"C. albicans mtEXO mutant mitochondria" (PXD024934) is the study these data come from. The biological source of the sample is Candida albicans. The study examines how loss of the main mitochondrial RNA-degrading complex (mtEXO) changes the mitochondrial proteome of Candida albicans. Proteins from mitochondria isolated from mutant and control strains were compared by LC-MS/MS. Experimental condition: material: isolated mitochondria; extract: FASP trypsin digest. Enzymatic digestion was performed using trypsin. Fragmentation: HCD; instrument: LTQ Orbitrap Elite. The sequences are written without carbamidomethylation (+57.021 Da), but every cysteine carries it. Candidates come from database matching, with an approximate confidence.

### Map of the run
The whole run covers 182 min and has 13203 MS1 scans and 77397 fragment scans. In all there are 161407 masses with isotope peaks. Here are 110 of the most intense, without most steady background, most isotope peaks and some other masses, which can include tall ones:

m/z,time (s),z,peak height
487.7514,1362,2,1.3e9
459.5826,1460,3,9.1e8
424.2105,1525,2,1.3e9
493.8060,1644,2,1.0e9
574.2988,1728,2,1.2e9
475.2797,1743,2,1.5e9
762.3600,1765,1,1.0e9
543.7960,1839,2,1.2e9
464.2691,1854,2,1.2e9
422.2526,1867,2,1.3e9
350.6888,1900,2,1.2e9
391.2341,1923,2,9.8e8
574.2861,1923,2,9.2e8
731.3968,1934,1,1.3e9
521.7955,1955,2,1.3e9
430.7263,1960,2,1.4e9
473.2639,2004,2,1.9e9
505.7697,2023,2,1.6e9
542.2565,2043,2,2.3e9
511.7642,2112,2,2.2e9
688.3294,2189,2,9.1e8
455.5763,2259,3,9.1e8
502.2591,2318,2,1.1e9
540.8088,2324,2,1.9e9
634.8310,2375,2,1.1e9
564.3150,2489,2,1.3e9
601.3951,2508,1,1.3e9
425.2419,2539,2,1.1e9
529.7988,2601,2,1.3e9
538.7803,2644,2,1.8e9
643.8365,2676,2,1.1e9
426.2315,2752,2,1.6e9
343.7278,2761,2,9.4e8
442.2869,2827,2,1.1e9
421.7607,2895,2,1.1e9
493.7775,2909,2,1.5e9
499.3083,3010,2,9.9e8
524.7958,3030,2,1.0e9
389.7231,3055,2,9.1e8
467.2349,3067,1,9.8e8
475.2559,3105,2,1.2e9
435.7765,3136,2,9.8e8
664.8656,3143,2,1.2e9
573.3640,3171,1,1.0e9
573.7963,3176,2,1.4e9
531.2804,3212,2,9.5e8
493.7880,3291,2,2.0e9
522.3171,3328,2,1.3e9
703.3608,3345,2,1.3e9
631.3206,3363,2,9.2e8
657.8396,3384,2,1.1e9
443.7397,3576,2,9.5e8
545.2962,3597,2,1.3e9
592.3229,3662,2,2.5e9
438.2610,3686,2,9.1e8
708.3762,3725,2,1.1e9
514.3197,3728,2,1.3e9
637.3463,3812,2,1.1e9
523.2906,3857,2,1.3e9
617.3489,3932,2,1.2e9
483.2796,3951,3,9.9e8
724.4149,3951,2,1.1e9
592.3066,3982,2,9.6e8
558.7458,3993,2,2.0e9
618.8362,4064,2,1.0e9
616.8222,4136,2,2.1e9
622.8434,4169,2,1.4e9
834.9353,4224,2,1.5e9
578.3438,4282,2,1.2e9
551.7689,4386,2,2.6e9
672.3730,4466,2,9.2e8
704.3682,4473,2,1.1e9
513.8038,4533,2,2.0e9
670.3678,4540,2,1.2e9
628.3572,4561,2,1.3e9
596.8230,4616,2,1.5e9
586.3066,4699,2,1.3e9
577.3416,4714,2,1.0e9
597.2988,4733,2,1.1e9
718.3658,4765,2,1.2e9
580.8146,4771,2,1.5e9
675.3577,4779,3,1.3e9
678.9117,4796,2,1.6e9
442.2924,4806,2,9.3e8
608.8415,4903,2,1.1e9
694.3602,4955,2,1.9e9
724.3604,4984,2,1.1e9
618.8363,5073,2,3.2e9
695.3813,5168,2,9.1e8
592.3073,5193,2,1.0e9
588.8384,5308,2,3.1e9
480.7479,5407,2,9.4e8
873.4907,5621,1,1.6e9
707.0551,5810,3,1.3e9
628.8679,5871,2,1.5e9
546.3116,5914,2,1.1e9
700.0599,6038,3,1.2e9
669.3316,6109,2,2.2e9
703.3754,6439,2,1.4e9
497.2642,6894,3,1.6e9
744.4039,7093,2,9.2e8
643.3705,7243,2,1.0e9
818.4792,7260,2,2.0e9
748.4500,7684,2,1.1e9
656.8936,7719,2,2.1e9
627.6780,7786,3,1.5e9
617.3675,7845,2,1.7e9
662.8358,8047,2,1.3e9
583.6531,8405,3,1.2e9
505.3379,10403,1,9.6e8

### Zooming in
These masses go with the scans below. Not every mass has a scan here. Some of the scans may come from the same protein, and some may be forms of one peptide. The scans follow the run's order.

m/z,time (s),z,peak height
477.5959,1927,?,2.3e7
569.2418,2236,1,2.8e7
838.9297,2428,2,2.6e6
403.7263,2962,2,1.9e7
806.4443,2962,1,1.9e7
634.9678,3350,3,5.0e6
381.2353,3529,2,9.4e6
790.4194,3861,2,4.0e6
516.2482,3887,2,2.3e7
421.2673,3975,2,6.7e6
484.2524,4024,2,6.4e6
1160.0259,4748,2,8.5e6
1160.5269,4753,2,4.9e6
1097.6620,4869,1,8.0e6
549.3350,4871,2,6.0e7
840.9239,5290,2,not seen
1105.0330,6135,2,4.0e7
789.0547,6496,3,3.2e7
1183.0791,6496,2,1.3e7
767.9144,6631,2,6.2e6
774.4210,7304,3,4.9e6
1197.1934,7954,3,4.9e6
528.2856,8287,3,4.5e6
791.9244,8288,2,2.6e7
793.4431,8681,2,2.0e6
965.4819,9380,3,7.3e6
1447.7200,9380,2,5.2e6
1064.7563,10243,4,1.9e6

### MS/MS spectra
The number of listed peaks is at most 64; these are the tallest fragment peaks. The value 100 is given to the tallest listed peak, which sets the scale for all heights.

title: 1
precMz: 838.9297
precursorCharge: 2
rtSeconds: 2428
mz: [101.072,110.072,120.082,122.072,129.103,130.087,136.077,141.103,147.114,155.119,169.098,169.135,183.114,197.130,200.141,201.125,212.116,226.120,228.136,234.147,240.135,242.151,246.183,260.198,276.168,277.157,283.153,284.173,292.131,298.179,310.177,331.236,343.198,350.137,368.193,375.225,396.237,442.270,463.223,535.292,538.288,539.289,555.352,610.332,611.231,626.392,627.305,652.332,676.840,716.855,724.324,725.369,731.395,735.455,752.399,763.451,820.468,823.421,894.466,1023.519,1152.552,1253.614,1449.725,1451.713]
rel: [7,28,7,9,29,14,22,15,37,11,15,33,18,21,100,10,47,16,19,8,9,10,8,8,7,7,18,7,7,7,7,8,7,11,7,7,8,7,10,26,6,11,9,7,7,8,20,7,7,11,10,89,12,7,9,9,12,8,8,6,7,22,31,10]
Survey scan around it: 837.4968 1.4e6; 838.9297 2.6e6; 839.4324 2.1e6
Match: NIPVTEENKNEYVK
Estimated probability: 99%
Not ruled out: none close
Protein: HECT-type E3 ubiquitin transferase (TOM1, A0A1D8PGT3)
Annotation: y1-H2O = 129.103 | y1-NH3 = 130.087 | Y immonium = 136.077 | y1 = 147.114 | PV-CO internal = 169.135 | VT-H2O internal = 183.114 | PV internal = 197.130 | a2 = 200.141 | VT internal = 201.125 | b2 = 228.136 | y2 = 246.183 | PVT internal = 298.179 | y4 = 538.288 | y10++ = 627.305 | y5 = 652.332 | y11++ = 676.840 | y12-NH3++ = 716.855 | y12++ = 725.369 | y7 = 894.466 | y8 = 1023.519 | y9 = 1152.552 | y10 = 1253.614 | y12 = 1449.725

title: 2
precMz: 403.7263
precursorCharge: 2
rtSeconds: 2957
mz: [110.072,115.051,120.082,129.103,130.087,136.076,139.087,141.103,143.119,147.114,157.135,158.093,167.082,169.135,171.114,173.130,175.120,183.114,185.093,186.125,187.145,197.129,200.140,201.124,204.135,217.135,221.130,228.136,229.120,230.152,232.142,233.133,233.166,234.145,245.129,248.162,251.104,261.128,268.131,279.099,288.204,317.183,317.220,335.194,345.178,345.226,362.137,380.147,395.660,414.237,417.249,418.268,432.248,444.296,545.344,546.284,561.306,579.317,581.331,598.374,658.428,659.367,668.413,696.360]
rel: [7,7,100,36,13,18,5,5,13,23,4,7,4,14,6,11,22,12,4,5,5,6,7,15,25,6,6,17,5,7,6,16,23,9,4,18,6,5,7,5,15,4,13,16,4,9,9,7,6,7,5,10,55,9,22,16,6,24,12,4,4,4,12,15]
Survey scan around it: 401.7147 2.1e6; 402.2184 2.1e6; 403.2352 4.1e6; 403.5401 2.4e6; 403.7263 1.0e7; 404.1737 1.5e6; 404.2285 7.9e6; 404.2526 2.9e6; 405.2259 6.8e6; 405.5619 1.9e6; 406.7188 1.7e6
Match: GGLFPSTK
Estimated probability: 99%
Not ruled out: none close
Protein: Heat shock protein homolog SSE1 (MSI3, Q96VB9)
Annotation: b2 = 115.051 | F immonium = 120.082 | y1-H2O = 129.103 | y1-NH3 = 130.087 | y1 = 147.114 | a3 = 200.140 | b3 = 228.136 | y2-H2O = 230.152 | y2 = 248.162 | y3-H2O = 317.183 | y3 = 335.194 | y4-H2O = 414.237 | y4 = 432.248 | y5-H2O = 561.306 | y5 = 579.317
Apparently also in the isolation window: M[Oxidation]LTVLGR [z=2] - y1 = 175.120 | y2 = 232.142 | b2 = 261.128 | y3 = 345.226 | y4 = 444.296 | y5 = 545.344 | y6 = 658.428

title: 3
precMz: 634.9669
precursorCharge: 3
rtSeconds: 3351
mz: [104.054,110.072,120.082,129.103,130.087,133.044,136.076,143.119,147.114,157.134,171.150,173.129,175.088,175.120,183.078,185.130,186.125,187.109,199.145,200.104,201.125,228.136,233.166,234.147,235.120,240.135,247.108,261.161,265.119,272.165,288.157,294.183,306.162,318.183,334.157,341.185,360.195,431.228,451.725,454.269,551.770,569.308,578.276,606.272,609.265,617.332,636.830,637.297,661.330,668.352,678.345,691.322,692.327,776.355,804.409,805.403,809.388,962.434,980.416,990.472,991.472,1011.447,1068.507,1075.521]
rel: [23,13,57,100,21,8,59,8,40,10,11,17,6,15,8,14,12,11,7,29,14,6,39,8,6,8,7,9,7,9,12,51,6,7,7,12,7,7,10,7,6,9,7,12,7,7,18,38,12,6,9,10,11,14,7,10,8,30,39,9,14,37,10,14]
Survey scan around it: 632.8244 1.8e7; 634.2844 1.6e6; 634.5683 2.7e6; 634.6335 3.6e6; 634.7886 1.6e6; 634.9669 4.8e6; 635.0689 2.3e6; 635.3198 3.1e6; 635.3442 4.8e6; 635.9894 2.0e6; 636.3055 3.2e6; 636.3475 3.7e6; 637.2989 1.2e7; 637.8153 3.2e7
Match: GKLDEEYKDFASDQEK as its M+1 isotope
Estimated probability: 45%
Not ruled out: another sequence or form (55%)
Protein: Heat shock protein homolog SSE1 (MSI3, Q96VB9), if the peptide is right
Annotation: F immonium = 120.082 | y1-H2O = 129.103 | y1-NH3 = 130.087 | Y immonium = 136.076 | y1 = 147.114 | b2 = 186.125 | y5 = 606.272 | b12++ = 692.327

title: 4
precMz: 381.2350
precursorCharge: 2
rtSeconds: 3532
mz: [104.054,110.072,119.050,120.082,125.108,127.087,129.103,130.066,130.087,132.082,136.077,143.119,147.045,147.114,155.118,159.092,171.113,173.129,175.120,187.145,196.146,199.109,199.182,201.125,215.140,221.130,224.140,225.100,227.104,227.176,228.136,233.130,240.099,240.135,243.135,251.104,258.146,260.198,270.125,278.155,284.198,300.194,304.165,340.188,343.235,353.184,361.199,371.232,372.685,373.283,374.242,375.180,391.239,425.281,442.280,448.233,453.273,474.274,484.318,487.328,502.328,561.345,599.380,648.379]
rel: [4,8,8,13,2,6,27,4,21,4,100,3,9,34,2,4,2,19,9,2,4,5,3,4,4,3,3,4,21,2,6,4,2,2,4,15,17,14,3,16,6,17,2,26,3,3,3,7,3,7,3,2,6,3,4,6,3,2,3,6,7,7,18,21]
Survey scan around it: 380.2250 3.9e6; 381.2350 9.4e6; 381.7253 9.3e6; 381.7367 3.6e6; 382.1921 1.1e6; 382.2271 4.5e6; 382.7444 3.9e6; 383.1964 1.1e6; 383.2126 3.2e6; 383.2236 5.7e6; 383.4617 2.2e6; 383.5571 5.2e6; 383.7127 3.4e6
Match: LSGLLMK
Estimated probability: 99%
Not ruled out: none close
Protein: Heat shock protein homolog SSE1 (MSI3, Q96VB9)
Annotation: M immonium = 104.054 | y1-H2O = 129.103 | y1-NH3 = 130.087 | y1 = 147.114 | a2 = 173.129 | b2 = 201.125 | b3-H2O = 240.135 | b3 = 258.146 | y2 = 278.155 | GLL internal = 284.198 | a4 = 343.235 | b4 = 371.232 | y3 = 391.239 | b5 = 484.318 | y5 = 561.345 | y6 = 648.379

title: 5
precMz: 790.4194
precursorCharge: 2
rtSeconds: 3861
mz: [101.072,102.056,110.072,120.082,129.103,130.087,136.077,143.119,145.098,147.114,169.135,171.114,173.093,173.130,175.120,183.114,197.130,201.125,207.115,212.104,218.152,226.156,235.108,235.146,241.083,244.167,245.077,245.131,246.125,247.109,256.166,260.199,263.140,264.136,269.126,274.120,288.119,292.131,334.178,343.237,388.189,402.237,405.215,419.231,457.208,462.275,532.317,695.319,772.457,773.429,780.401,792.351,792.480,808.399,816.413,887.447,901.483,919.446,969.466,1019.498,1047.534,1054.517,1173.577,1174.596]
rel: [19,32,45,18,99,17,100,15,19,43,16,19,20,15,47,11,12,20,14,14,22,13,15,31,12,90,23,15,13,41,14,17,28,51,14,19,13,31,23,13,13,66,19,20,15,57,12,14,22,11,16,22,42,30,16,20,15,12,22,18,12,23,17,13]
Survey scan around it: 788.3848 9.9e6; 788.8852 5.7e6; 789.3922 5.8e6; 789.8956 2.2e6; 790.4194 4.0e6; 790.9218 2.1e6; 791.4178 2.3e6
Match: TVNHENIPNVPFAK
Estimated probability: 99%
Not ruled out: none close
Protein: HECT-type E3 ubiquitin transferase (TOM1, A0A1D8PGT3)
Annotation: E immonium = 102.056 | H immonium = 110.072 | F immonium = 120.082 | y1-H2O = 129.103 | y1-NH3 = 130.087 | y1 = 147.114 | a2 = 173.130 | b2-H2O = 183.114 | b2 = 201.125 | y2 = 218.152 | y4 = 462.275 | b6 = 695.319 | a7 = 780.401 | b7 = 808.399 | b8-H2O = 887.447 | b9 = 1019.498

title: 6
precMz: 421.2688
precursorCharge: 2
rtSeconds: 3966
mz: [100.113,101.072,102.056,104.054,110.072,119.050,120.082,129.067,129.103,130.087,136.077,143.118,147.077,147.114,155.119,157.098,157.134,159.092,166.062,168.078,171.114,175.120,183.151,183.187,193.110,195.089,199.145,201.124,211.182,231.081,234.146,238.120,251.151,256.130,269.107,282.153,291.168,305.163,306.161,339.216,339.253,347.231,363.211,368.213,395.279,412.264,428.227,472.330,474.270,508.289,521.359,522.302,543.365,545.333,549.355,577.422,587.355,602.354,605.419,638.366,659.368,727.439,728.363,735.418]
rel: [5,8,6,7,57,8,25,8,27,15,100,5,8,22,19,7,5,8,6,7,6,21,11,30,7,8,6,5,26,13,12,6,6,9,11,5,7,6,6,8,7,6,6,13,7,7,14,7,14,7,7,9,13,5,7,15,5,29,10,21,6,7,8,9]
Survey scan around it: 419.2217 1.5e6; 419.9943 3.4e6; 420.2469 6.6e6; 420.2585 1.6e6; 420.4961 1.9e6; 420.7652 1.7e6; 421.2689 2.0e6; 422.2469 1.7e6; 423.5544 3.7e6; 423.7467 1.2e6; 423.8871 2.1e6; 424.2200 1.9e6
Match: QGIAALIR
Estimated probability: 90%
Not ruled out: none close
Protein: HECT-type E3 ubiquitin transferase (TOM1, A0A1D8PGT3)
Annotation: a1 = 101.072 | b2-H2O = 168.078 | y1 = 175.120 | parent-H2O++ = 412.264 | y4 = 472.330 | y5 = 543.365

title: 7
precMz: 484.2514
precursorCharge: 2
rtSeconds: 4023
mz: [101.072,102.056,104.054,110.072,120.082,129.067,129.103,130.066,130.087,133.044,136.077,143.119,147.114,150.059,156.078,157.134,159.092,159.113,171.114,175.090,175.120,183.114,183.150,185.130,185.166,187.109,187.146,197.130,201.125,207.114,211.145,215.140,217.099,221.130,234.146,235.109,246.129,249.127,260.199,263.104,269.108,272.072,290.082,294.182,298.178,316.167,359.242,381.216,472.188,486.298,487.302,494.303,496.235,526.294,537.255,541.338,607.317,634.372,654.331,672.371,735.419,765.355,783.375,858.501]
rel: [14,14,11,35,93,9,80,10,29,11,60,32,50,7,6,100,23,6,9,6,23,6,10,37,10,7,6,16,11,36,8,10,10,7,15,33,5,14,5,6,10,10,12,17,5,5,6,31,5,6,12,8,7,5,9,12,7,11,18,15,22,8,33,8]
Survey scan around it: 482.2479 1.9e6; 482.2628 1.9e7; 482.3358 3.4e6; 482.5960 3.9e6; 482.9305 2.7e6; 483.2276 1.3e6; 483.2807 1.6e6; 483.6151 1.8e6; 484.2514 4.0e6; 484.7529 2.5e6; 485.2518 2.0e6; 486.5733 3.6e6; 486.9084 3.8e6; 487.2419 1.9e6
Match: ALECISFK
Estimated probability: 99%
Not ruled out: none close
Protein: HECT-type E3 ubiquitin transferase (TOM1, A0A1D8PGT3)
Annotation: E immonium = 102.056 | F immonium = 120.082 | y1-H2O = 129.103 | y1-NH3 = 130.087 | C(cam) immonium = 133.044 | y1 = 147.114 | a2 = 157.134 | b2 = 185.130 | y2 = 294.182 | y3 = 381.216 | y4 = 494.303 | y5 = 654.331 | y6 = 783.375

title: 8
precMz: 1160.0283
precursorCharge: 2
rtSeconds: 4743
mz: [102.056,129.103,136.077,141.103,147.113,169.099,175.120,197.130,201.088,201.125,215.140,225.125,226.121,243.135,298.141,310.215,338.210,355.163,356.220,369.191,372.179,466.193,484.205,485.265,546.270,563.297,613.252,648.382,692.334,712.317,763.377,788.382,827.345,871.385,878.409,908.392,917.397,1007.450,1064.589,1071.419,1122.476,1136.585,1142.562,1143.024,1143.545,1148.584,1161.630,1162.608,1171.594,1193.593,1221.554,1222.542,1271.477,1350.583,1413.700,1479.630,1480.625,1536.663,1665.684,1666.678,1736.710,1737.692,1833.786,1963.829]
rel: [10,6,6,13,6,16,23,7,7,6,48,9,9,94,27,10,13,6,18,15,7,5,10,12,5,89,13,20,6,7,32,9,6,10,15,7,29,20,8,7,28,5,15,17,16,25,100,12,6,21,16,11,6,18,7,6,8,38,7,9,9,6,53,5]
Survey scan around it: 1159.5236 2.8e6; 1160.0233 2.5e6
Match: ELIEPAEGEEVDEDAEPQYR as its M+1 isotope
Estimated probability: 99%
Not ruled out: none close
Protein: Heat shock protein homolog SSE1 (MSI3, Q96VB9)
Annotation: a1 = 102.056 | Y immonium = 136.077 | PA-CO internal = 141.103 | PA internal = 169.099 | y1 = 175.120 | AE internal = 201.088 | a2 = 215.140 | b2-H2O = 225.125 | PQ internal = 226.121 | b2 = 243.135 | EPA internal = 298.141 | b3-H2O = 338.210 | EPQ internal = 355.163 | b3 = 356.220 | PAEGE internal = 484.205 | b4 = 485.265 | y4-NH3 = 546.270 | y4 = 563.297 | PAEGEE internal = 613.252 | y5 = 692.334 | y6 = 763.377 | y7 = 878.409 | y16-H2O++ = 908.392 | y16++ = 917.397 | y8 = 1007.450 | y9 = 1122.476 | y10 = 1221.554 | y11 = 1350.583 | y12 = 1479.630 | y12 M+1 = 1480.625 | y13 = 1536.663 | y14 = 1665.684 | y14 M+1 = 1666.678 | y16 = 1833.786 | b18-NH3 = 1963.829

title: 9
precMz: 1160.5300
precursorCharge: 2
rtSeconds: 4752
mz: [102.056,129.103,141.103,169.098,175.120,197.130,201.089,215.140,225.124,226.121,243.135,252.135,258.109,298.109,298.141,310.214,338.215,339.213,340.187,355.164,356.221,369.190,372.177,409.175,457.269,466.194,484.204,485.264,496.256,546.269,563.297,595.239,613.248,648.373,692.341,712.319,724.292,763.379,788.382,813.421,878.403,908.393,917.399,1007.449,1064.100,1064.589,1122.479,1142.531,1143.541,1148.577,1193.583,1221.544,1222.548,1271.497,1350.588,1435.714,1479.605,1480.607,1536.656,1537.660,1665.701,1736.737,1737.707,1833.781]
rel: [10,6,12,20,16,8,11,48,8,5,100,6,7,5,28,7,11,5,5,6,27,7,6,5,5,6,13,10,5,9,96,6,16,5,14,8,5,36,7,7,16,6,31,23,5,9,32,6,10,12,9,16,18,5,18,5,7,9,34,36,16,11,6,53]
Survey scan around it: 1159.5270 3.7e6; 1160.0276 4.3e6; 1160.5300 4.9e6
Match: ELIEPAEGEEVDEDAEPQYR as its M+2 isotope
Estimated probability: 99%
Not ruled out: none close
Protein: Heat shock protein homolog SSE1 (MSI3, Q96VB9)
Annotation: a1 = 102.056 | PA-CO internal = 141.103 | PA internal = 169.098 | y1 = 175.120 | AE internal = 201.089 | a2 = 215.140 | b2-H2O = 225.124 | PQ internal = 226.121 | b2 = 243.135 | AEG internal = 258.109 | EPA internal = 298.141 | IEP internal = 340.187 | EPQ internal = 355.164 | b3 = 356.221 | a4 = 457.269 | PAEGE internal = 484.204 | b4 = 485.264 | y4-NH3 = 546.269 | y4 = 563.297 | PAEGEE internal = 613.248 | y5 = 692.341 | y6 = 763.379 | y7 = 878.403 | y16-H2O++ = 908.393 | y16++ = 917.399 | y8 = 1007.449 | y9 = 1122.479 | y10 = 1221.544 | y10 M+1 = 1222.548 | y11 = 1350.588 | y13 = 1536.656 | b14-H2O = 1537.660 | y14 = 1665.701 | y15 = 1736.737 | y16 = 1833.781

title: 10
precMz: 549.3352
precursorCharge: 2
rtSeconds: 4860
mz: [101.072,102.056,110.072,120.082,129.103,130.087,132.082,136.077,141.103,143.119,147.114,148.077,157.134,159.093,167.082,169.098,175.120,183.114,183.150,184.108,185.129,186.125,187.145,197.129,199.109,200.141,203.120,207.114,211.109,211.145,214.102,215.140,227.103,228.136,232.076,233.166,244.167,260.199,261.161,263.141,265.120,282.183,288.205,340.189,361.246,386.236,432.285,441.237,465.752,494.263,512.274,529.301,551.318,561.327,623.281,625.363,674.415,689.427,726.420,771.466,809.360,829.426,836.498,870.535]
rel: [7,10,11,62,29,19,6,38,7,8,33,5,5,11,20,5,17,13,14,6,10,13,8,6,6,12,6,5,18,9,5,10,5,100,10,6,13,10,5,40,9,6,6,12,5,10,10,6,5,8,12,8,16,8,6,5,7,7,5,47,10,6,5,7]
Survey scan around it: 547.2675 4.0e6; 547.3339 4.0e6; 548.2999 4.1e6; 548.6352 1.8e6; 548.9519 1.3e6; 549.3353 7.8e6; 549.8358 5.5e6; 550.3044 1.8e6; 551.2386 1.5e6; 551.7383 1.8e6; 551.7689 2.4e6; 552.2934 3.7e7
Match: INVPIETALK
Estimated probability: 99%
Not ruled out: none close
Protein: Heat shock protein homolog SSE1 (MSI3, Q96VB9)
Annotation: E immonium = 102.056 | y1-H2O = 129.103 | y1-NH3 = 130.087 | y1 = 147.114 | a2 = 200.141 | b2-NH3 = 211.109 | b2 = 228.136 | y2 = 260.199 | PIE internal = 340.189 | y7++ = 386.236 | y4 = 432.285 | PIET internal = 441.237 | PIETA internal = 512.274 | y5 = 561.327 | PIETAL internal = 625.363 | y6 = 674.415 | y7 = 771.466 | y8 = 870.535

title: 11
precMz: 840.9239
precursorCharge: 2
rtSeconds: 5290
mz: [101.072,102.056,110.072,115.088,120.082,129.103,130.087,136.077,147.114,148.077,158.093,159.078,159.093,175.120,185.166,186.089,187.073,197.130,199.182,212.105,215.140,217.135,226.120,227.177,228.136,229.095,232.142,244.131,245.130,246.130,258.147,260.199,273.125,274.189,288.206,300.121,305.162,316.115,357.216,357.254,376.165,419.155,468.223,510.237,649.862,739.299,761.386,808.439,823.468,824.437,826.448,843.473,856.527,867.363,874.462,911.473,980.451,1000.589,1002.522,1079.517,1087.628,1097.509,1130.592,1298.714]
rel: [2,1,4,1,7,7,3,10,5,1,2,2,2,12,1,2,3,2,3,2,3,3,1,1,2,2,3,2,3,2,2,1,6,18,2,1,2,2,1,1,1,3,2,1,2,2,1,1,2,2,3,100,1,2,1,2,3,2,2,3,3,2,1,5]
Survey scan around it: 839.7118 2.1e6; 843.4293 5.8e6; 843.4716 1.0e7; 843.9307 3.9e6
Match: IINNFVIQGGDYDGR
Estimated probability: 99%
Not ruled out: none close
Protein: Peptidyl-prolyl cis-trans isomerase (CAALFM_C305550CA, A0A1D8PKA6)
Annotation: Q immonium = 101.072 | F immonium = 120.082 | Y immonium = 136.077 | y1-NH3 = 158.093 | y1 = 175.120 | a2 = 199.182 | b2 = 227.177 | y2 = 232.142 | y4 = 510.237 | y7 = 739.299 | y8 = 867.363 | y9 = 980.451 | y10 = 1079.517

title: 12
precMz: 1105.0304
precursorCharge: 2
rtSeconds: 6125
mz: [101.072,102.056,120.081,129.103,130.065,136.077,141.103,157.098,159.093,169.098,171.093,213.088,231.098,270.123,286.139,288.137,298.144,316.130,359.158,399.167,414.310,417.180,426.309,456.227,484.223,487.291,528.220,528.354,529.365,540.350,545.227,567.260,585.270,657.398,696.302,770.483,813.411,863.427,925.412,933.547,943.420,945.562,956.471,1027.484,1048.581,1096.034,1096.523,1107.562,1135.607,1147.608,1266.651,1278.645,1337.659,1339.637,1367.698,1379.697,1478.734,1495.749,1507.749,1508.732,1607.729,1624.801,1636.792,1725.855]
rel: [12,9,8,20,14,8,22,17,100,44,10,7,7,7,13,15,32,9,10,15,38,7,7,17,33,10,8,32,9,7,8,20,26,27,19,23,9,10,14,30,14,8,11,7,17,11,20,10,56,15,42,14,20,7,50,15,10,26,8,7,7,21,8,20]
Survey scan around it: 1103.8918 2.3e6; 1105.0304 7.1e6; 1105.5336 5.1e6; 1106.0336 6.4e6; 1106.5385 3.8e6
Match: Q[Deamidated]EAAQAAAMAEKM[Oxidation]AAQREASK as its M+1 isotope
Estimated probability: 20%
Not ruled out: QEAAQAAAMAEKM[Oxidation]AAQ[Deamidated]REASK as its M+1 isotope (10%); QEAAQ[Deamidated]AAAMAEKM[Oxidation]AAQREASK as its M+1 isotope (10%); QEAAQAAAMAEKM[Oxidation]AAQREASK as its M+2 isotope (5%); another sequence or form (55%)
The 1 Da shift has two readings: isotope or deamidation.
Protein: Heat shock protein homolog SSE1 (MSI3, Q96VB9), if the peptide is right
Annotation (first sequence): Q immonium = 101.072 | a1 = 102.056 | y1-H2O = 129.103 | a2 = 231.098 | b18-H2O++ = 943.420 | y10 = 1135.607

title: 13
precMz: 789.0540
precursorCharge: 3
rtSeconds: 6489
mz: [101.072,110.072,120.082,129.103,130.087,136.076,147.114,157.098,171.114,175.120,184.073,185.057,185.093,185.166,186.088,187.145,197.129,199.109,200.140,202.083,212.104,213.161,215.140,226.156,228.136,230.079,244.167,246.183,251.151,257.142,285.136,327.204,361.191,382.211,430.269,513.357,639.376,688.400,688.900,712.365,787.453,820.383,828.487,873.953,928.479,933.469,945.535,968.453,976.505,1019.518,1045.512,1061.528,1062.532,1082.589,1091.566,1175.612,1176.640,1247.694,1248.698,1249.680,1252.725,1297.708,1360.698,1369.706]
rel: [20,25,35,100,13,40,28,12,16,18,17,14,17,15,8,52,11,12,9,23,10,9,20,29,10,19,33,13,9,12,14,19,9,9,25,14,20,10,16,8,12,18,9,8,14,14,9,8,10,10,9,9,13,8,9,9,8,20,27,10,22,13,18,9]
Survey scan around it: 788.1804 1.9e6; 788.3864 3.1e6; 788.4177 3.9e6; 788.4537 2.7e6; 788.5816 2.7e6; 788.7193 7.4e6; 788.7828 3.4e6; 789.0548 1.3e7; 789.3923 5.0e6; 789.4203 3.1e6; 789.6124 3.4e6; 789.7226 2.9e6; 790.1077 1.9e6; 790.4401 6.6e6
Match: NDPSGFYTIESAHTVEEQIVK as its M+1 isotope
Estimated probability: 90%
Not ruled out: none close
Protein: Heat shock protein homolog SSE1 (MSI3, Q96VB9)
Annotation: Q immonium = 101.072 | H immonium = 110.072 | F immonium = 120.082 | y1-H2O = 129.103 | y1-NH3 = 130.087 | Y immonium = 136.076 | y1 = 147.114 | a2 = 202.083 | b2 = 230.079 | y4++ = 244.167 | y2 = 246.183 | y19+++ = 712.365 | y15++ = 873.953 | y8 = 945.535 | y18++ = 1019.518 | y9 = 1082.589 | y12 = 1369.706

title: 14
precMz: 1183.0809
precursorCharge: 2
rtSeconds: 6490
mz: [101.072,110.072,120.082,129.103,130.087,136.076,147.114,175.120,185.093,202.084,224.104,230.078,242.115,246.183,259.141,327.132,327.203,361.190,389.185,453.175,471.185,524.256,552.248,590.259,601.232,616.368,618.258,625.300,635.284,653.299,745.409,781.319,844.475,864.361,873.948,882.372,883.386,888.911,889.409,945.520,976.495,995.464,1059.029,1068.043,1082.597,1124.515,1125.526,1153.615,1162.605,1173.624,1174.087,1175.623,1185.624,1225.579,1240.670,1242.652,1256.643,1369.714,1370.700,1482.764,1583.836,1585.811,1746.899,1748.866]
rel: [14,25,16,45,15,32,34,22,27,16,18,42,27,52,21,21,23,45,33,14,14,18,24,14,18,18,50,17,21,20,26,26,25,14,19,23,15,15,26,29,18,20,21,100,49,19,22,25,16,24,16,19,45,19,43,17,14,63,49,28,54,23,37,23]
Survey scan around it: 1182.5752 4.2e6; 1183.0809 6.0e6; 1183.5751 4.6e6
Match: NDPSGFYTIESAHTVEEQIVK as its M+1 isotope
Estimated probability: 99%
Not ruled out: none close
Protein: Heat shock protein homolog SSE1 (MSI3, Q96VB9)
Annotation: Q immonium = 101.072 | H immonium = 110.072 | F immonium = 120.082 | y1-H2O = 129.103 | y1-NH3 = 130.087 | Y immonium = 136.076 | y1 = 147.114 | PS internal = 185.093 | a2 = 202.084 | PSG-H2O internal = 224.104 | b2 = 230.078 | PSG internal = 242.115 | y2 = 246.183 | b3 = 327.132 | PSGF internal = 389.185 | b5-H2O = 453.175 | b5 = 471.185 | PSGFY internal = 552.248 | a6 = 590.259 | b6-NH3 = 601.232 | y5 = 616.368 | b6 = 618.258 | PSGFYT internal = 653.299 | y6 = 745.409 | b7 = 781.319 | y7 = 844.475 | b8-H2O = 864.361 | y15++ = 873.948 | b8 = 882.372 | y8 = 945.520 | b9 = 995.464 | y19-H2O++ = 1059.029 | y19++ = 1068.043 | y9 = 1082.597 | b10 = 1124.515 | b10 M+1 = 1125.526 | y10 = 1153.615 | parent-NH3++ = 1174.087 | y11 = 1240.670 | y12 = 1369.714 | y13 = 1482.764 | y14 = 1583.836 | y15 = 1746.899

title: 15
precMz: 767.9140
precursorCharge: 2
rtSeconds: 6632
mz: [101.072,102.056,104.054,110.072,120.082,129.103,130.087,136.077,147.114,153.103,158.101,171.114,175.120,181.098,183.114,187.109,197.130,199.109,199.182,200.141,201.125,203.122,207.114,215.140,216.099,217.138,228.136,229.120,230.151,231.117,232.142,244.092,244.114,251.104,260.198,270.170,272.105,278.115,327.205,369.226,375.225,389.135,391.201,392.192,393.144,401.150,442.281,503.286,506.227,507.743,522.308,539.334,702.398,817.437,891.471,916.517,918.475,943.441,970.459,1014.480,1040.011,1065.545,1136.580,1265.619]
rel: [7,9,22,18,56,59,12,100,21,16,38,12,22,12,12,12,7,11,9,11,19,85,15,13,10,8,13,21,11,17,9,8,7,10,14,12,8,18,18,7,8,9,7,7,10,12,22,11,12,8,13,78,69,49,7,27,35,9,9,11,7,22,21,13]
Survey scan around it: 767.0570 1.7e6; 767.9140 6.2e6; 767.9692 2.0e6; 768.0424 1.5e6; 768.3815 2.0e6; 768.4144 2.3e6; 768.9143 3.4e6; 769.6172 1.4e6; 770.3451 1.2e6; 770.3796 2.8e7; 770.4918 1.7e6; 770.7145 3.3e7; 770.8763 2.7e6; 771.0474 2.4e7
Match: IDYNLVNTVQDLK
Estimated probability: 99%
Not ruled out: none close
Protein: Tlg2p (TLG2, A0A1D8PGJ1)
Annotation: Q immonium = 101.072 | y1-H2O = 129.103 | y1-NH3 = 130.087 | Y immonium = 136.077 | y1 = 147.114 | a2 = 201.125 | b2 = 229.120 | y2 = 260.198 | NLV internal = 327.205 | y3 = 375.225 | YNL internal = 391.201 | DYN internal = 393.144 | y4 = 503.286 | b4 = 506.227 | y8 = 916.517

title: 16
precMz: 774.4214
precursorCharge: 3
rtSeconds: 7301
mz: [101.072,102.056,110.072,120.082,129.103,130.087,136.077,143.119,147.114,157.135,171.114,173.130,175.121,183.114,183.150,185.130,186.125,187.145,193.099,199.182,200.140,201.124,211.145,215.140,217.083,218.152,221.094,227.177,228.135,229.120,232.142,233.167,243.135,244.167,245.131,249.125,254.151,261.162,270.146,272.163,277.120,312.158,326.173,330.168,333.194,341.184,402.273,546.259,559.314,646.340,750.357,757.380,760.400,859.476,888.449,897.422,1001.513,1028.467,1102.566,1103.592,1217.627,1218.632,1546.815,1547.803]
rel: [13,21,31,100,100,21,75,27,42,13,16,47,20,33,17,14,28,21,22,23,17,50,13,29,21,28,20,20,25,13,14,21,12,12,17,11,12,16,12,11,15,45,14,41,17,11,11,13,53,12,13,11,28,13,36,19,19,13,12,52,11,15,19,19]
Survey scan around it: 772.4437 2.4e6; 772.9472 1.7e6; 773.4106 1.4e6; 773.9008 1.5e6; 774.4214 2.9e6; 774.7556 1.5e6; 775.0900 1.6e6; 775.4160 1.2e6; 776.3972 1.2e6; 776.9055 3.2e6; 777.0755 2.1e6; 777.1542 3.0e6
Match: ISEIFGKPLSFTLNQDEAIAK
Estimated probability: 99%
Not ruled out: none close
Protein: Heat shock protein homolog SSE1 (MSI3, Q96VB9)
Annotation: Q immonium = 101.072 | E immonium = 102.056 | F immonium = 120.082 | y1-H2O = 129.103 | y1-NH3 = 130.087 | y1 = 147.114 | a2 = 173.130 | b2-H2O = 183.114 | y2-H2O = 200.140 | b2 = 201.124 | y2 = 218.152 | b3-H2O = 312.158 | b3 = 330.168 | FGK internal = 333.194 | y4 = 402.273 | y6 = 646.340 | y7-NH3 = 757.380 | y8 = 888.449 | y10 = 1102.566 | y14 = 1546.815

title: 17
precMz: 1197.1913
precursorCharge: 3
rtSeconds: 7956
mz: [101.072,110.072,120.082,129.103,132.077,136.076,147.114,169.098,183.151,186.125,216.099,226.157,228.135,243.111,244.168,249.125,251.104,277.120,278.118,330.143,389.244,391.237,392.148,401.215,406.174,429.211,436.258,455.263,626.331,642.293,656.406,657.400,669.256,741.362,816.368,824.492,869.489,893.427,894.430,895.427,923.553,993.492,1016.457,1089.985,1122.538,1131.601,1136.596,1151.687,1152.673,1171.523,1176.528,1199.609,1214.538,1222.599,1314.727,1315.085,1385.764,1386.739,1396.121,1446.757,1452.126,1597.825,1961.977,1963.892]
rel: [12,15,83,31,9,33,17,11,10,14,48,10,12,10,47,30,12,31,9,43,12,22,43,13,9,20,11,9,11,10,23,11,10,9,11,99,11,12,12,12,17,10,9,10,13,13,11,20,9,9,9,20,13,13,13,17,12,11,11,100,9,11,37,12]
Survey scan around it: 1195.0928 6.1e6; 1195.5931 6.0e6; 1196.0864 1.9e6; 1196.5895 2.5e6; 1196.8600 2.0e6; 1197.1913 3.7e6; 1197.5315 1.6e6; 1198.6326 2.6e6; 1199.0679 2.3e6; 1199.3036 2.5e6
Match: FEDYNQYTVSYFWDKEDEEDDHLEVFPK as its M+2 isotope
Estimated probability: 80%
Not ruled out: FEDYNQ[Deamidated]YTVSYFWDKEDEEDDHLEVFPK as its M+1 isotope (5%); another sequence or form (15%)
The 1 Da shift has two readings: isotope or deamidation.
Protein: Heat shock protein homolog SSE1 (MSI3, Q96VB9)
Annotation (first sequence): Q immonium = 101.072 | H immonium = 110.072 | F immonium = 120.082 | y1-H2O = 129.103 | Y immonium = 136.076 | y1 = 147.114 | y2-H2O = 226.157 | y2 = 244.168 | a2 = 249.125 | b2 = 277.120 | y3 = 391.237 | b3 = 392.148 | YNQ internal = 406.174 | b5 = 669.256 | y7 = 869.489 | y19++ = 1214.538 | y22++ = 1396.121

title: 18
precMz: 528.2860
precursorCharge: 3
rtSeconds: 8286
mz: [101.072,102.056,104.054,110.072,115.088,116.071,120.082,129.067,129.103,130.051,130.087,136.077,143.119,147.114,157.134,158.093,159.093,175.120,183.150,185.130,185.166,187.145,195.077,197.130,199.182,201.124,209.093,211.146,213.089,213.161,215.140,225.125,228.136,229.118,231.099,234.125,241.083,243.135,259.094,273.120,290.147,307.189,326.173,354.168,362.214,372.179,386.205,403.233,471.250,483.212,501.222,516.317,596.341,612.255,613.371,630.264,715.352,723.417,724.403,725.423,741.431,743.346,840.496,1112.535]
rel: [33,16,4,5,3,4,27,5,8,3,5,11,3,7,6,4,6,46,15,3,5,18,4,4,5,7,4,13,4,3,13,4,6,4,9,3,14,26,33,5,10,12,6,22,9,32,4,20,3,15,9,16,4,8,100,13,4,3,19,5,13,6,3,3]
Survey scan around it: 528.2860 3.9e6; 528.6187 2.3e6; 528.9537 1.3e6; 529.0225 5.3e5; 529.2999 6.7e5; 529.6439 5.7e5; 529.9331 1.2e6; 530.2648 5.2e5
Match: EELEELVQPLLDR
Estimated probability: 99%
Not ruled out: none close
Protein: Heat shock protein homolog SSE1 (MSI3, Q96VB9)
Annotation: Q immonium = 101.072 | a1 = 102.056 | y1-NH3 = 158.093 | y1 = 175.120 | PL-CO internal = 183.150 | LV-CO internal = 185.166 | LD-CO internal = 201.124 | PL internal = 211.146 | LV internal = 213.161 | EL-CO internal = 215.140 | EL-H2O internal = 225.125 | VQ internal = 228.136 | LD internal = 229.118 | a2 = 231.099 | b2-H2O = 241.083 | EL internal = 243.135 | b2 = 259.094 | y2-NH3 = 273.120 | y2 = 290.147 | y5++ = 307.189 | b3-H2O = 354.168 | y6-H2O++ = 362.214 | b3 = 372.179 | y3-NH3 = 386.205 | y3 = 403.233 | EELV internal = 471.250 | b4-H2O = 483.212 | b4 = 501.222 | y4 = 516.317 | y5-NH3 = 596.341 | b5-H2O = 612.255 | y5 = 613.371 | b5 = 630.264 | a6 = 715.352 | y6-H2O = 723.417 | y6-NH3 = 724.403 | y6 = 741.431 | b6 = 743.346 | y7 = 840.496

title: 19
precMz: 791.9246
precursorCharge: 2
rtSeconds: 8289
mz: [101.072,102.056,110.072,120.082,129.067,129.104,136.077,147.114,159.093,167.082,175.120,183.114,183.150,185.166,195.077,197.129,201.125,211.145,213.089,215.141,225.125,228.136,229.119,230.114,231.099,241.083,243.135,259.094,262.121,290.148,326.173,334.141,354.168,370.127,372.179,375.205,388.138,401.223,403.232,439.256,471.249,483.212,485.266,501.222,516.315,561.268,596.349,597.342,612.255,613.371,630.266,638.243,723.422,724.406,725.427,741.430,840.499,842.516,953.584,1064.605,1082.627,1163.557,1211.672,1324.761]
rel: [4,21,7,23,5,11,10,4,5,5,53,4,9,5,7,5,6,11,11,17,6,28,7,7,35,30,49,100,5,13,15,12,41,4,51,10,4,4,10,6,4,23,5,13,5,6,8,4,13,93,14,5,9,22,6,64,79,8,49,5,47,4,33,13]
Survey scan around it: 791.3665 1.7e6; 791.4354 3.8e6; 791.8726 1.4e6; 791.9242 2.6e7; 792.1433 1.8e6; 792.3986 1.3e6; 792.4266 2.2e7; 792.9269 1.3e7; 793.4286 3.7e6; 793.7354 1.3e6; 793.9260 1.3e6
The same neutral mass as scan 18, in a different charge state and at about the same time. The peaks in common include that scan's b5, y1, y2, y3, y4, y5, y6 and y7.
Match: EELEELVQPLLDR
Estimated probability: 99%
Not ruled out: none close
Protein: Heat shock protein homolog SSE1 (MSI3, Q96VB9)
Annotation: Q immonium = 101.072 | a1 = 102.056 | y1 = 175.120 | PL-CO internal = 183.150 | LD-CO internal = 201.125 | PL internal = 211.145 | EL-CO internal = 215.141 | EL-H2O internal = 225.125 | VQ internal = 228.136 | LD internal = 229.119 | a2 = 231.099 | b2-H2O = 241.083 | EL internal = 243.135 | b2 = 259.094 | y2 = 290.148 | b3-H2O = 354.168 | b3 = 372.179 | y3 = 403.232 | PLLD internal = 439.256 | EELV internal = 471.249 | b4-H2O = 483.212 | LEEL internal = 485.266 | b4 = 501.222 | y4 = 516.315 | y5-NH3 = 596.349 | b5-H2O = 612.255 | y5 = 613.371 | b5 = 630.266 | y6-H2O = 723.422 | y6-NH3 = 724.406 | y6 = 741.430 | y7 = 840.499 | y8 = 953.584 | y9 = 1082.627 | y10 = 1211.672 | y11 = 1324.761

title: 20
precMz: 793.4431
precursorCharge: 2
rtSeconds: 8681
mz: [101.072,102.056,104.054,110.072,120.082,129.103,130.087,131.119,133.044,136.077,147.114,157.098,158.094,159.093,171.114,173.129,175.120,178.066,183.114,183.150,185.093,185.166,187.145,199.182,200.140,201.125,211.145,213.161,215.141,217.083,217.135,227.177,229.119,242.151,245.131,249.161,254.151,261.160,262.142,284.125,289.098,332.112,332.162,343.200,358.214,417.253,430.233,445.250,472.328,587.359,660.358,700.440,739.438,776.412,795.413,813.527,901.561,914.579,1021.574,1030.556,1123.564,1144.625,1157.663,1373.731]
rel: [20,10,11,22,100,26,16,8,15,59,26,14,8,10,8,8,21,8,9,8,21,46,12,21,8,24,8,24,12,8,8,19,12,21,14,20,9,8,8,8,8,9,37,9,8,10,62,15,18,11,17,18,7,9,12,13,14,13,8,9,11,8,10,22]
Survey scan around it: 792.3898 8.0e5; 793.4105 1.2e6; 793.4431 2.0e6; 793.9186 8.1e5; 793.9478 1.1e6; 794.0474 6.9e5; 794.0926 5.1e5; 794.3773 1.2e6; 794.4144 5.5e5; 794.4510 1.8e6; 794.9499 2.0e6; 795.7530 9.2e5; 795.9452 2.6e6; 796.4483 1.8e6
Match: LVTDDQTLLDILAR
Estimated probability: 90%
Not ruled out: none close
Protein: HECT-type E3 ubiquitin transferase (TOM1, A0A1D8PGT3)
Annotation: Q immonium = 101.072 | y1-NH3 = 158.094 | y1 = 175.120 | a2 = 185.166 | b2 = 213.161 | y4 = 472.328 | y5 = 587.359 | y6 = 700.440 | y7 = 813.527 | y8 = 914.579 | y10 = 1157.663 | y12 = 1373.731

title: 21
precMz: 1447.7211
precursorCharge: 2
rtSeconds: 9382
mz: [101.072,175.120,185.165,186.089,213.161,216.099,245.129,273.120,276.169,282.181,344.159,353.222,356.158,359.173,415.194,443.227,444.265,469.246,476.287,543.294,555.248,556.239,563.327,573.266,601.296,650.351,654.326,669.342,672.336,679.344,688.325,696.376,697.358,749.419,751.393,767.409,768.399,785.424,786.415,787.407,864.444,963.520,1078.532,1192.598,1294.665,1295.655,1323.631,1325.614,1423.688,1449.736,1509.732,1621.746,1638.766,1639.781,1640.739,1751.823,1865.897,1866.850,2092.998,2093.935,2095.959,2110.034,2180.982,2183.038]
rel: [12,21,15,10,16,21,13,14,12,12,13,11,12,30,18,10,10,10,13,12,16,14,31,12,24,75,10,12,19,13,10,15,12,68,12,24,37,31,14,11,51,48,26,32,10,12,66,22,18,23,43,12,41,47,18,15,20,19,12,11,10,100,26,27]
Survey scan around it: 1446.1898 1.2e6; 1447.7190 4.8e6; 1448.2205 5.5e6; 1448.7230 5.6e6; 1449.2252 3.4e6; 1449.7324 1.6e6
Match: VLSANTQAPFNIESVMNDVDVSSSLTR
Estimated probability: 99%
Not ruled out: none close
Protein: Heat shock protein homolog SSE1 (MSI3, Q96VB9)
Annotation: Q immonium = 101.072 | y1 = 175.120 | a2 = 185.165 | AN internal = 186.089 | b2 = 213.161 | NT internal = 216.099 | PF internal = 245.129 | SAN internal = 273.120 | y2 = 276.169 | b3-H2O = 282.181 | NTQ internal = 344.159 | b4-H2O = 353.222 | PFN internal = 359.173 | ANTQ internal = 415.194 | y4 = 476.287 | y5 = 563.327 | y6 = 650.351 | b7-H2O = 696.376 | b7-NH3 = 697.358 | y7 = 749.419 | b8-H2O = 767.409 | b8-NH3 = 768.399 | b8 = 785.424 | y8 = 864.444 | y9 = 963.520 | y10 = 1078.532 | y11 = 1192.598 | y12 = 1323.631 | y14 = 1509.732 | y15-NH3 = 1621.746 | y15 = 1638.766 | y15 M+1 = 1639.781 | y17 = 1865.897 | y19-NH3 = 2092.998 | y19 = 2110.034

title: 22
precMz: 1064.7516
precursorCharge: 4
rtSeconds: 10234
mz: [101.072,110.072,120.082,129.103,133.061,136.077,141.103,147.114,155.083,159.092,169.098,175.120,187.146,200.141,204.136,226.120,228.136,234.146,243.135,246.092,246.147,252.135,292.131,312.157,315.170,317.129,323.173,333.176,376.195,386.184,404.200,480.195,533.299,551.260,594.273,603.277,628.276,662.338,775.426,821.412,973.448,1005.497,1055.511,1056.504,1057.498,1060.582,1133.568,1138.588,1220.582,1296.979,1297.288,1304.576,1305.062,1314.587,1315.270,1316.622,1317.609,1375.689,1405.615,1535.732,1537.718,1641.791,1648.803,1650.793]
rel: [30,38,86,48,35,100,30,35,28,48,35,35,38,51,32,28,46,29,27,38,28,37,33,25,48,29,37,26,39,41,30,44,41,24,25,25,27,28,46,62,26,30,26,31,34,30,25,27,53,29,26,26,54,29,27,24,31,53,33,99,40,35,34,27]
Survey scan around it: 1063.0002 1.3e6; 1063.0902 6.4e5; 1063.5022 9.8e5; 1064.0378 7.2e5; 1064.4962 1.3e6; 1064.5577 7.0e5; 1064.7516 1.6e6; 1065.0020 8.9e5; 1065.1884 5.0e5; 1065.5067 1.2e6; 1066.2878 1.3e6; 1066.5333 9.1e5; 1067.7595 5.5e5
Match: NISPPSDQFAYLISLGMSEDQAAHFFEHGCNLSDIASGK as its M+2 isotope
Estimated probability: 55%
Not ruled out: another sequence or form (45%)
Protein: HECT-type E3 ubiquitin transferase (TOM1, A0A1D8PGT3), if the peptide is right
Annotation: Q immonium = 101.072 | H immonium = 110.072 | F immonium = 120.082 | y1-H2O = 129.103 | Y immonium = 136.077 | y1 = 147.114 | a2 = 200.141 | y2 = 204.136 | b2 = 228.136 | b3 = 315.170 | b10 = 1057.498 | b11 = 1220.582 | y24++ = 1304.576 | b12-NH3 = 1316.622

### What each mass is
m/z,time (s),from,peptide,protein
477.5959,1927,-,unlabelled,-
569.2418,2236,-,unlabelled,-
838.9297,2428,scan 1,NIPVTEENKNEYVK,TOM1
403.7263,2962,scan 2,GGLFPSTK,MSI3
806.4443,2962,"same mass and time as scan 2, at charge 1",GGLFPSTK,MSI3
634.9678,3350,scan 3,GKLDEEYKDFASDQEK as its M+1 isotope (only a guess),"MSI3, if the peptide is right"
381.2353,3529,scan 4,LSGLLMK,MSI3
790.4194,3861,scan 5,TVNHENIPNVPFAK,TOM1
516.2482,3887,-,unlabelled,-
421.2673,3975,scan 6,QGIAALIR,TOM1
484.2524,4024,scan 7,ALECISFK,TOM1
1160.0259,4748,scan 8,ELIEPAEGEEVDEDAEPQYR as its M+1 isotope,MSI3
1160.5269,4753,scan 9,ELIEPAEGEEVDEDAEPQYR as its M+2 isotope,MSI3
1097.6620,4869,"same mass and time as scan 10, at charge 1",INVPIETALK,MSI3
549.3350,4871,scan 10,INVPIETALK,MSI3
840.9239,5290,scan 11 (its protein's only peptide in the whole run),IINNFVIQGGDYDGR,Peptidyl-prolyl cis-trans isomerase (A0A1D8PKA6) (rests on one peptide)
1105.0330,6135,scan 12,Q[Deamidated]EAAQAAAMAEKM[Oxidation]AAQREASK as its M+1 isotope (only a guess),"MSI3, if the peptide is right"
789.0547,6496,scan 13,NDPSGFYTIESAHTVEEQIVK as its M+1 isotope,MSI3
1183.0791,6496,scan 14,NDPSGFYTIESAHTVEEQIVK as its M+1 isotope,MSI3
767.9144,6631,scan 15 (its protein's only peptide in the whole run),IDYNLVNTVQDLK,TLG2 (rests on one peptide)
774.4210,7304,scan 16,ISEIFGKPLSFTLNQDEAIAK,MSI3
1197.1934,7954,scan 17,FEDYNQYTVSYFWDKEDEEDDHLEVFPK as its M+2 isotope (uncertain),MSI3
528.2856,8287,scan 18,EELEELVQPLLDR,MSI3
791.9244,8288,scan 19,EELEELVQPLLDR,MSI3
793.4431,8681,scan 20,LVTDDQTLLDILAR,TOM1
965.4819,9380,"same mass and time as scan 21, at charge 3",VLSANTQAPFNIESVMNDVDVSSSLTR,MSI3
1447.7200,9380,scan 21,VLSANTQAPFNIESVMNDVDVSSSLTR,MSI3
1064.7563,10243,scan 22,NISPPSDQFAYLISLGMSEDQAAHFFEHGCNLSDIASGK as its M+2 isotope (uncertain),"TOM1, if the peptide is right"

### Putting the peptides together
- Scans 1, 5, 6, 7 and 20: 5 peptides of HECT-type E3 ubiquitin transferase (TOM1, A0A1D8PGT3). These scans cover residues 375-382, 1130-1143, 2467-2474, 2613-2626 and 3107-3120 of its 3286 residues. Scan 22 may belong here too.
- Scans 2, 4, 8, 9, 10, 13, 14, 16, 17, 18, 19 and 21: 9 peptides of Heat shock protein homolog SSE1 (MSI3, Q96VB9). These scans cover residues 277-326, 354-374, 394-429, 485-525 and 604-610 of its 701 residues. Scans 3 and 12 may belong here too.